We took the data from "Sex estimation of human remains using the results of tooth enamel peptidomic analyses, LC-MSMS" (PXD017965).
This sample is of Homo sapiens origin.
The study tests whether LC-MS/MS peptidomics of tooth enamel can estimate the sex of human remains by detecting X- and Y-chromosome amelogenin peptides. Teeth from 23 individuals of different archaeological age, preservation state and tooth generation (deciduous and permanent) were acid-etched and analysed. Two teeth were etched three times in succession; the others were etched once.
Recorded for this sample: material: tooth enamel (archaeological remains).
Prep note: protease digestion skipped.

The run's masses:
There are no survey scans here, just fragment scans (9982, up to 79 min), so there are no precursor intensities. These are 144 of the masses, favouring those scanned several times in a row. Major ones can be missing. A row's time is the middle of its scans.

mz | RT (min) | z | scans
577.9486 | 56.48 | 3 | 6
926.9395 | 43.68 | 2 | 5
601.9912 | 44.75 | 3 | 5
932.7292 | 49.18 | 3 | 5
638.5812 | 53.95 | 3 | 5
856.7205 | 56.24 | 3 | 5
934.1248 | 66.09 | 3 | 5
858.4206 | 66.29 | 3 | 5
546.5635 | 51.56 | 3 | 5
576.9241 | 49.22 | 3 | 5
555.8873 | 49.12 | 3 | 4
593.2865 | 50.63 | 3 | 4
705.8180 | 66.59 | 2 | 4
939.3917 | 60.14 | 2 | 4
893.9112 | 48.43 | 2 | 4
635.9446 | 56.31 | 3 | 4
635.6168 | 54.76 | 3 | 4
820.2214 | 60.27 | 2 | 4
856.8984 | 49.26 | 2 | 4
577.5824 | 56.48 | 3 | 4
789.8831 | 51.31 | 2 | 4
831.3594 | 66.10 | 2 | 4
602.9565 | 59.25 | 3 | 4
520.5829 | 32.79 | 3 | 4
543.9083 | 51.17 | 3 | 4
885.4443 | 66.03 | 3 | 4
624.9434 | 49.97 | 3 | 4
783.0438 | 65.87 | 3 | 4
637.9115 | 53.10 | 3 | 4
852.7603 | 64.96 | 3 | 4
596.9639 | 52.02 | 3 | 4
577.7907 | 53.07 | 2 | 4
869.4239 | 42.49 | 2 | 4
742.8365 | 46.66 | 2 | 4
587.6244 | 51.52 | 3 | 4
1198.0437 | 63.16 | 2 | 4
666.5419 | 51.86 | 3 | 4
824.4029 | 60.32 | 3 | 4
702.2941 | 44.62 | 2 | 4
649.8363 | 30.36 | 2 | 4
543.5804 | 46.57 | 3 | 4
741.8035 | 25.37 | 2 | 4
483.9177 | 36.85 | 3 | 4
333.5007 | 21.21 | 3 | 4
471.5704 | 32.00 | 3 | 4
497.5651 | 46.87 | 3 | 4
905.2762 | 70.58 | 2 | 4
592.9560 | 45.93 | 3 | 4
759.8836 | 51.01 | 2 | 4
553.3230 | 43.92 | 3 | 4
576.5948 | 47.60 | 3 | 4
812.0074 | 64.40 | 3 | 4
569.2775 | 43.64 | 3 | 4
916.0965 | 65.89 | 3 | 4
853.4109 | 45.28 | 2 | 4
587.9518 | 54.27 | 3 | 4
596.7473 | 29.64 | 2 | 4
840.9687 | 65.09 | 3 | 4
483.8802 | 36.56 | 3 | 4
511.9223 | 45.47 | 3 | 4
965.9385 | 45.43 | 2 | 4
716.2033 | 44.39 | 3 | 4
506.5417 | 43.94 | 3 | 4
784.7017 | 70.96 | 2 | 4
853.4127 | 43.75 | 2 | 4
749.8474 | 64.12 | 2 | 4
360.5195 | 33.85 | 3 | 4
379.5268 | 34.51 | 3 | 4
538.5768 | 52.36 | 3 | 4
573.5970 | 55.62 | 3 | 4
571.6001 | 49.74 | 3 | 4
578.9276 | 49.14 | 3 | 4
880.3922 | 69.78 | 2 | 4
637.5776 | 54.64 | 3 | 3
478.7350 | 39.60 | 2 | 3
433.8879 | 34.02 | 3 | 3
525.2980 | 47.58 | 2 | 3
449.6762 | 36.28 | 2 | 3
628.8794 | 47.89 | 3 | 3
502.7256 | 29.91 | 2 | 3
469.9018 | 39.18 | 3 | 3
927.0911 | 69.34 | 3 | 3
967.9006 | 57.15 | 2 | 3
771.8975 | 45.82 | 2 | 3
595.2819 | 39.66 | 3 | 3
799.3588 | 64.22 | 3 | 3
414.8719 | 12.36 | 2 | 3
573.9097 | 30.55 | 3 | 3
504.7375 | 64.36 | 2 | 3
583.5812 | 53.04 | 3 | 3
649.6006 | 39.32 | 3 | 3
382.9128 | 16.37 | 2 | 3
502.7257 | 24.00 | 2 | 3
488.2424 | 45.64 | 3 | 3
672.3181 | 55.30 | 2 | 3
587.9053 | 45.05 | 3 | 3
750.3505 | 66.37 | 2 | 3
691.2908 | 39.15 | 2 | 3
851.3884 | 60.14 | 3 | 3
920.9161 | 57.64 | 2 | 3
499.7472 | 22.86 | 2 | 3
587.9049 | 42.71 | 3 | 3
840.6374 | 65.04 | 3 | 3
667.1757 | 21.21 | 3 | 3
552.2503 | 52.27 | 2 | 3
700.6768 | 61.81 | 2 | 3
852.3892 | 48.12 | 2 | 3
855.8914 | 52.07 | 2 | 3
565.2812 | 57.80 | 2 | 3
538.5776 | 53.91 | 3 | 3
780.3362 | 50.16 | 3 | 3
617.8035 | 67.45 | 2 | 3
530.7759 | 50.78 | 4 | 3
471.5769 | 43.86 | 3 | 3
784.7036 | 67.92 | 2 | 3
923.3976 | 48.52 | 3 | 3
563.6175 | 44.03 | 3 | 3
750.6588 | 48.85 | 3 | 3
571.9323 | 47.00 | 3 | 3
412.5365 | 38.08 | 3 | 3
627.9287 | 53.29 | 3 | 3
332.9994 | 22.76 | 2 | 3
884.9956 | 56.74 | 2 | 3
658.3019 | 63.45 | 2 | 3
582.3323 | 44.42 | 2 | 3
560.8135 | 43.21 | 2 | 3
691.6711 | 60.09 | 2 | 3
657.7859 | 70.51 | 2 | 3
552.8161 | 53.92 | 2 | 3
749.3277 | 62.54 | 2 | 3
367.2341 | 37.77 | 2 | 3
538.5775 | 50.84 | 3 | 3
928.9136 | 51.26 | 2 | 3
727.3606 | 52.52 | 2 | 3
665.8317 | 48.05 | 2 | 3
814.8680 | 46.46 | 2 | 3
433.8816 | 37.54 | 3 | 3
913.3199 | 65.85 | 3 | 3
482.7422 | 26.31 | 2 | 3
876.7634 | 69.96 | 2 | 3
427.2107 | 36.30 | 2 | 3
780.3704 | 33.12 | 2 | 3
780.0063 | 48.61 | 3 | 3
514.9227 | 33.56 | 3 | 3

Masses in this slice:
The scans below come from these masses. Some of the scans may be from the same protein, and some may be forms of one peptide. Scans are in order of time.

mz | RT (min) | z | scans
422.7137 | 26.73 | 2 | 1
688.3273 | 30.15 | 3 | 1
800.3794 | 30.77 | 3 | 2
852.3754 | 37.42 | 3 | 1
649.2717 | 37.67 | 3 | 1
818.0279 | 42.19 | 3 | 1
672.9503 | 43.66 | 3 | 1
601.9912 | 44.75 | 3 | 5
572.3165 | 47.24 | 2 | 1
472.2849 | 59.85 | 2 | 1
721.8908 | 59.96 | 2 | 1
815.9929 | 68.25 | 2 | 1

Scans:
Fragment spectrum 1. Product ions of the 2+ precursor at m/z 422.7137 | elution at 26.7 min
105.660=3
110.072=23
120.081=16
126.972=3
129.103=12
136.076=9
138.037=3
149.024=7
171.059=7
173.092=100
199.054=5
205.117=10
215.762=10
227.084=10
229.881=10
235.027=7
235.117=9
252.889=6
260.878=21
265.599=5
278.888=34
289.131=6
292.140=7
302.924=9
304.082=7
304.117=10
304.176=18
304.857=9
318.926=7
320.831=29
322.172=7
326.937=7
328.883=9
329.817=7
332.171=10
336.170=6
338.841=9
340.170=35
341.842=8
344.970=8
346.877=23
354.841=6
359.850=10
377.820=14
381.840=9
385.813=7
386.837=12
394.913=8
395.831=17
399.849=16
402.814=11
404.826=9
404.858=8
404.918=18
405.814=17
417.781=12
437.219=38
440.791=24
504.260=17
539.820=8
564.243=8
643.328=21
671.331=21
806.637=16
Peak labels: no assignments
Suggested sequence: unidentified

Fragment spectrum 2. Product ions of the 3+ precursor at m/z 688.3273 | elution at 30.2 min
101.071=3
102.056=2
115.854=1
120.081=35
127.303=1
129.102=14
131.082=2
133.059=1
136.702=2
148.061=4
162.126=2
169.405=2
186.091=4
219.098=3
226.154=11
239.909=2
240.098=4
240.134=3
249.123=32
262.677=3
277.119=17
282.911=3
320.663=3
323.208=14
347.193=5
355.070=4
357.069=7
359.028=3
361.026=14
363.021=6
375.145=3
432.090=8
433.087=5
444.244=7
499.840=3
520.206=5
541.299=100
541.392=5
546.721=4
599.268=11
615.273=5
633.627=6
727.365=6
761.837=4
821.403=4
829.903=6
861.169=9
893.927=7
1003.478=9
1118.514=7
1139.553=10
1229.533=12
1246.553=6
Peak labels: y1 +E 148.061, y2 +A 219.098, y3 +K 347.193, y4 +P 444.244, y5 +P 541.299, y10 1139.553, y14^2 829.903, y15^2 +Q 893.927, b2 +FE 277.119, b4 +QD 520.206, b12^2 761.837, a2 249.123, int. KP 226.154, int. PPK 323.208, int. PKEED 599.268, immonium Q 101.071, immonium E 102.056, immonium F 120.081
Suggested sequence: FEQDFEKPKEEDPPKAE
Reliability: secure, 99%
Source protein: Enamelin (ENAM, Q9NRM1)

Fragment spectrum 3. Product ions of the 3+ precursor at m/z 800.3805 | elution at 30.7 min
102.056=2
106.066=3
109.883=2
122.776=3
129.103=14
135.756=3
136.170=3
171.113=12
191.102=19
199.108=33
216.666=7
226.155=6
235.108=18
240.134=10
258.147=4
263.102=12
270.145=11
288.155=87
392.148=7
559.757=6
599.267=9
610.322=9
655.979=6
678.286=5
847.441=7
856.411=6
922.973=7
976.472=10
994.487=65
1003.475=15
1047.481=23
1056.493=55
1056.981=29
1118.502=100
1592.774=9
Peak labels: y2 +TA 191.102, y3 +P 288.155, b2 +DF 263.102, b3 +E 392.148, b8 1003.475, b9 +D 1118.502, b9^2 559.757, b19^2 1056.493, y3-18 270.145, b7-18 856.411, b10-18^2 599.267, b19-18^2 1047.481, a2 235.108, int. PT-28 171.113, int. PT 199.108, int. KP 226.155, int. EK-18 240.134, int. EK 258.147, int. PPKAES 610.322, immonium E 102.056
Suggested sequence: DFEKPKEEDPPKAESPGTEPTA
Reliability: probable, 90%
Source protein: Enamelin (ENAM, Q9NRM1)

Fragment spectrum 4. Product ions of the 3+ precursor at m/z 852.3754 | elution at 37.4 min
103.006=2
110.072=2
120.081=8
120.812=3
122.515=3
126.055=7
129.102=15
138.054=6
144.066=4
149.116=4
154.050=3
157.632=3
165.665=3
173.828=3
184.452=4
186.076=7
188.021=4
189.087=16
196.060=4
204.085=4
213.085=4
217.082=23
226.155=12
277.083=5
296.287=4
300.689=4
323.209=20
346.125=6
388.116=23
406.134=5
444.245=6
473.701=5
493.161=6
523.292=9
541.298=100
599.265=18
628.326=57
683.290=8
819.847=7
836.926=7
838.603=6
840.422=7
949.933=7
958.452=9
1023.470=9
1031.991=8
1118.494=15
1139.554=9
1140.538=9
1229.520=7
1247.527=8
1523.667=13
Compared with scan 2, this peptide measures about 492.14 Da heavier. Shared peaks include scan 2's y4, y5 and y10.
Peak labels: y4 444.245, y5 +P 541.298, y10 1139.554, y16^2 958.452, y17^2 +F 1031.991, b2 +SE 217.082, b3 +E 346.125, b4 +M(+15.99) 493.161, y5-18 523.292, y16-17^2 949.933, y17-17^2 1023.470, a2 189.087, int. PPK 323.209, int. PKEED 599.265, immonium F 120.081
Suggested sequence: SEEM(+15.99)FEQDFEKPKEEDPPKAE
Reliability: probable, 90%
Source protein: Enamelin (ENAM, Q9NRM1)

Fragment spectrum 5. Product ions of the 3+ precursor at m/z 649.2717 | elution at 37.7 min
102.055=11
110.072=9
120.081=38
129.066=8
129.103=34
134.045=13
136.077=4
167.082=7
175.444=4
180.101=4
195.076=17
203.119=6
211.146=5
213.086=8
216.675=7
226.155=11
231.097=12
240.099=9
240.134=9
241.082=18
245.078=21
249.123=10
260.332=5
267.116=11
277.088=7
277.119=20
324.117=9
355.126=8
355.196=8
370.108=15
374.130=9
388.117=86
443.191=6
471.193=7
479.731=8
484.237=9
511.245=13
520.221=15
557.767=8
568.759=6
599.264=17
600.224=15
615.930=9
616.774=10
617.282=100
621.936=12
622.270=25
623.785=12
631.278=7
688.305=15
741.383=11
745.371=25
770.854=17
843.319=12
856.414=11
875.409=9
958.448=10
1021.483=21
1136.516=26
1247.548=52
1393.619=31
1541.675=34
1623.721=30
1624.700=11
Peak labels: y1 +D 134.045, y4 +KEE 520.221, y5 +P 617.282, y6 +K 745.371, y8 +FE 1021.483, y8^2 511.245, y9 +D 1136.516, y9^2 568.759, y11 +EQ 1393.619, y12^2 +F 770.854, y2-18 245.078, y5-18 599.264, y7-18 856.414, y10-17 1247.548, y10-18^2 623.785, y11-18^2 688.305, y13-64 1623.721, b2-18 241.082, b3-18 388.117, a1 102.055, a2 231.097, int. KP 226.155, int. FE-28 249.123, int. EM(+15.99) 277.088, int. FE 277.119, int. EKP 355.196, int. PKEE 484.237, immonium F 120.081
Suggested sequence: EEM(+15.99)FEQDFEKPKEED
Reliability: secure, 99%
Source protein: Enamelin (ENAM, Q9NRM1)

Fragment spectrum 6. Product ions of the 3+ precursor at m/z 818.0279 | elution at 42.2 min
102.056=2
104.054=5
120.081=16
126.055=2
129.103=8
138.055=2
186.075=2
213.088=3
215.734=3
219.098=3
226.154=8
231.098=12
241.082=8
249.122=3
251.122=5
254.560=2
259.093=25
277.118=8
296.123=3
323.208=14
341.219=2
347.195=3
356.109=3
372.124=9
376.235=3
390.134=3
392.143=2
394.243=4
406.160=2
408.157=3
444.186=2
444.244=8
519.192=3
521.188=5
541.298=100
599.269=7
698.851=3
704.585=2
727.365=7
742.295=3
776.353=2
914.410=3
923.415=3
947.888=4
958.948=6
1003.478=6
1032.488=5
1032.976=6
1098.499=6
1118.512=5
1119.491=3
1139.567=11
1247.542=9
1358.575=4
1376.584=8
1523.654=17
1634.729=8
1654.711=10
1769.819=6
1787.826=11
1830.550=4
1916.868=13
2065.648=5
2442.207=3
Relative to scan 2, the neutral mass is about 389.10 Da heavier. The peaks in common include that scan's y2, y3, y4, y5 and y10.
Peak labels: y2 +AE 219.098, y3 +K 347.195, y4 +P 444.244, y5 +P 541.298, y8 +EED 914.410, y10 +PK 1139.567, y12^2 +EK 698.851, b2 +EE 259.093, b3 +M 390.134, y15-17 1769.819, b2-18 241.082, b3-18 372.124, b4-18 519.192, b15-17^2 947.888, a1 102.056, a2 231.098, int. DP 213.088, int. KP 226.154, int. FE-28 249.122, int. FE 277.118, int. PPK 323.208, int. DFE 392.143, int. PPKA 394.243, int. EMF 408.157, int. PKEED 599.269, immonium M 104.054, immonium F 120.081
Suggested sequence: EEMFEQDFEKPKEEDPPKAE
Reliability: probable, 90%
Source protein: Enamelin (ENAM, Q9NRM1)

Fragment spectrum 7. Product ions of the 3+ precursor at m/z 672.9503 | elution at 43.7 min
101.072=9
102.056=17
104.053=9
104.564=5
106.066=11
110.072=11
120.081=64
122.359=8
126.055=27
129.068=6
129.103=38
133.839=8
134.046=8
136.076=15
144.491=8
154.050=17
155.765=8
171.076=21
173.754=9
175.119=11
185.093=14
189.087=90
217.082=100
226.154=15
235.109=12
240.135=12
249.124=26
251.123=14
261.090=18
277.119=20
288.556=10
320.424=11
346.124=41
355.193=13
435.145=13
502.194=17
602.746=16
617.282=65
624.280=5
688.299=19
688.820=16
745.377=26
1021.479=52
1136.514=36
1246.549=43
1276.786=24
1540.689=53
Against scan 5, the neutral mass is about 71.04 Da heavier. The peaks in common include that scan's y1, y5, y6, y8 and y9.
Peak labels: y1 +D 134.046, y5 617.282, y6 +K 745.377, y8 +FE 1021.479, y9 +D 1136.514, y12 +FEQ 1540.689, b2 +SE 217.082, b3 +E 346.124, y10-18 1246.549, y10-17^2 624.280, y11-18^2 688.299, a2 189.087, int. KP 226.154, int. FE-28 249.124, int. EM 261.090, int. FE 277.119, immonium Q 101.072, immonium E 102.056, immonium M 104.053, immonium F 120.081
Suggested sequence: SEEMFEQDFEKPKEED
Reliability: secure, 99%
Source protein: Enamelin (ENAM, Q9NRM1)

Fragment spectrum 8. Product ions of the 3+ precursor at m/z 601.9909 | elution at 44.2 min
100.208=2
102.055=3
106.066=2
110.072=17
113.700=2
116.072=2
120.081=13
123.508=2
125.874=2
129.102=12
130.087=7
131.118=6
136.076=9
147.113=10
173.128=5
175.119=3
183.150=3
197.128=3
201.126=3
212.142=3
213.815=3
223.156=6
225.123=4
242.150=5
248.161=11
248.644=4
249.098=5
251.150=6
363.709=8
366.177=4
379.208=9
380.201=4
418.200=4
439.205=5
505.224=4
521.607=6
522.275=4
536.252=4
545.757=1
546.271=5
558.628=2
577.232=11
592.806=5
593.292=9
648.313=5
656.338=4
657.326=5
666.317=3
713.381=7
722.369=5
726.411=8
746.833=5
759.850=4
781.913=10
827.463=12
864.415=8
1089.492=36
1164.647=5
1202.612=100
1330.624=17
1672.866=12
Peak labels: y1 +K 147.113, y2 +T 248.161, y6 726.411, y6^2 363.709, y7 +T 827.463, y12^2 713.381, y13^2 +H 781.913, y13^3 521.607, b2 +LQ 242.150, b3 +H 379.208, b7 864.415, b11 1330.624, b12^2 +I 722.369, y1-18 129.102, y1-17 130.087, y2-17^2 116.072, y14-18 1672.866, b2-17 225.123, int. HDI 366.177, immonium E 102.055, immonium H 110.072
Suggested sequence: LQHLENELTHDIITK
Reliability: secure, 99%
Source protein: Alpha-1-antitrypsin (SERPINA1, P01009)

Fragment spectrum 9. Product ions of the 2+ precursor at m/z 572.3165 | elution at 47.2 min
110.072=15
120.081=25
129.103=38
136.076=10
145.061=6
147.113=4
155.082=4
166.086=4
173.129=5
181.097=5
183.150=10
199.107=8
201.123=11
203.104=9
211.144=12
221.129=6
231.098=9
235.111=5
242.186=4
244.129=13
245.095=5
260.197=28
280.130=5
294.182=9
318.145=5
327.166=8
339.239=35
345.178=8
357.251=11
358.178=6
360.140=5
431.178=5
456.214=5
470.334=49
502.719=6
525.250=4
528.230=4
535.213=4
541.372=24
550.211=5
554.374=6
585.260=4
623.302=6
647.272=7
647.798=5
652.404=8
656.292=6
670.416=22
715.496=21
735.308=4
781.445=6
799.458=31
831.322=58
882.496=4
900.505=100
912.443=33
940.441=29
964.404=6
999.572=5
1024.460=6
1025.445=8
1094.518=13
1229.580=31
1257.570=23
Peak labels: y2 +KL 260.197, y4 +PL 470.334, y5 +A 541.372, y6 +E 670.416, y7 +E 799.458, y8 +T 900.505, y9 +V 999.572, b2 +SG 145.061, b3 +V 244.129, b4 +T 345.178, y2-18 242.186, y6-18 652.404, y7-18 781.445, y8-18 882.496, b4-18 327.166, b5-18 456.214, b7-18 656.292, int. PLK 339.239, int. TEE 360.140, int. TEEA 431.178
Suggested sequence: SGVTEEAPLKL
Reliability: secure, 99%
Source protein: Alpha-1-antitrypsin (SERPINA1, P01009)

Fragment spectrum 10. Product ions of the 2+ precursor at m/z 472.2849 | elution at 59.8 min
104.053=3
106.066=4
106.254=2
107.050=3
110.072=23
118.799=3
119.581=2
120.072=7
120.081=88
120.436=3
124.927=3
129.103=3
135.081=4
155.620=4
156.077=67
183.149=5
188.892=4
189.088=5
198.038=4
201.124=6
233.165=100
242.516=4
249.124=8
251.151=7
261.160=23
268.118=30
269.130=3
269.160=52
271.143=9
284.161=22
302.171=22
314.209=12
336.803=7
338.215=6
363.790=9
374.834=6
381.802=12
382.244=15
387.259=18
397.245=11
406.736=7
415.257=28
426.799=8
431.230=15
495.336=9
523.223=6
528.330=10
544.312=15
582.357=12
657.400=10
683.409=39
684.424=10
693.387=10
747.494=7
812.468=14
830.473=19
Peak labels: y1 +H 156.077, y2 +I 269.160, y3 +I 382.244, y4 +L 495.336, y5 +S 582.357, y6 +T 683.409, y7 +F 830.473, b2 +IF 261.160, y2-18 251.151, y7-18 812.468, y7-18^2 406.736, b4-18 431.230, b5-18 544.312, b6-18 657.400, a2 233.165, int. TS 189.088, int. SL 201.124, int. FT 249.124, int. TSL-18 284.161, int. TSL 302.171, int. SLI 314.209, int. TSLI 415.257, immonium H 110.072, immonium F 120.081
Suggested sequence: IFTSLIIH
Reliability: secure, 99%
Source protein: Amelotin (AMTN, Q6UX39)

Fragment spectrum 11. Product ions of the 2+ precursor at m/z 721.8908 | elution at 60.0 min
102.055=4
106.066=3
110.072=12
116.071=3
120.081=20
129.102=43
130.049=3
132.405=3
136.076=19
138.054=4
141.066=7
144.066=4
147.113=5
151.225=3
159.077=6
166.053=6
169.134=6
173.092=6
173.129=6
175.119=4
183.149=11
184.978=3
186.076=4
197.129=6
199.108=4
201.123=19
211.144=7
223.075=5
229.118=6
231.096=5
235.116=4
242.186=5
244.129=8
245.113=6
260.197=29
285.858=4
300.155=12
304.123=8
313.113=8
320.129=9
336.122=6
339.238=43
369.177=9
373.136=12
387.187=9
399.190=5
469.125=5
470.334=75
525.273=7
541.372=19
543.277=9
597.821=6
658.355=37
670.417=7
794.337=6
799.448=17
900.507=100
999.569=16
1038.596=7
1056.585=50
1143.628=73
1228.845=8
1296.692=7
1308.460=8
Against scan 9, this peptide measures about 299.15 Da heavier. The peaks in common include scan 9's y2, y4, y5, y6, y7, y8 and y9. Moved by the same mass: that scan's b3 to 543.277 (b6 here).
Peak labels: y2 +KL 260.197, y4 +PL 470.334, y5 +A 541.372, y6 +E 670.417, y7 +E 799.448, y8 +T 900.507, y9 +V 999.569, y10 +G 1056.585, y11 +S 1143.628, b3 +ADL 300.155, b4 +S 387.187, b6 +GV 543.277, y2-18 242.186, y10-18 1038.596, b4-18 369.177, b6-18 525.273, a2 159.077, int. LS-28 173.129, int. PL-28 183.149, int. LS 201.123, int. PL 211.144, int. DL 229.118, int. TE 231.096, int. SGV 244.129, int. PLK 339.238, immonium E 102.055
Suggested sequence: ADLSGVTEEAPLKL
Reliability: secure, 99%
Source protein: Alpha-1-antitrypsin (SERPINA1, P01009)

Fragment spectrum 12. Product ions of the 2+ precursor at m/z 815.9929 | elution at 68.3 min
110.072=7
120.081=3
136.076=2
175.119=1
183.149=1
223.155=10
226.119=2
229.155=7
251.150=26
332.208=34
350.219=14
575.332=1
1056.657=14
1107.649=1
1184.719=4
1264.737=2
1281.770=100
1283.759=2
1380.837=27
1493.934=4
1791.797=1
Peak labels: y1 +R 175.119, y9 1056.657, y11 +GA 1184.719, y12 +P 1281.770, y13 +V 1380.837, y14 +L 1493.934, b2 +HL 251.150, b3 +V 350.219, b6 +PGA 575.332, y12-17 1264.737, b3-18 332.208, a2 223.155, int. PGA 226.119, immonium H 110.072, immonium F 120.081
Suggested sequence: HLVPGAPFLLQALVR
Reliability: probable, 90%
Source protein: Complement C4-A (C4A, P0C0L4) (or a close relative)

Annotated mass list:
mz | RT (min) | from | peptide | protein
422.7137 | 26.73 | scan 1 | no label | -
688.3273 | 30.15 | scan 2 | FEQDFEKPKEEDPPKAE | ENAM
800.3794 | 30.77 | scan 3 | DFEKPKEEDPPKAESPGTEPTA | ENAM
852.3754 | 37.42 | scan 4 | SEEM(+15.99)FEQDFEKPKEEDPPKAE | ENAM
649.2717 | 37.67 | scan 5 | EEM(+15.99)FEQDFEKPKEED | ENAM
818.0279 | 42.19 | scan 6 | EEMFEQDFEKPKEEDPPKAE | ENAM
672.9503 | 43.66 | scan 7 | SEEMFEQDFEKPKEED | ENAM
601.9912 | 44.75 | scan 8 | LQHLENELTHDIITK | SERPINA1
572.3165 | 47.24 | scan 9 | SGVTEEAPLKL | SERPINA1
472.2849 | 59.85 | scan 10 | IFTSLIIH | AMTN
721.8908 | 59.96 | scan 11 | ADLSGVTEEAPLKL | SERPINA1
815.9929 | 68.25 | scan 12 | HLVPGAPFLLQALVR | C4A (or a close relative)

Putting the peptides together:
- Scans 2, 3, 4, 5, 6 and 7: 6 peptides of Enamelin (ENAM, Q9NRM1). These scans cover residues 216-244 of its 1142 residues.
- Scans 8, 9 and 11: 3 peptides of Alpha-1-antitrypsin (SERPINA1, P01009). These scans cover residues 284-298 and 340-353 of its 418 residues.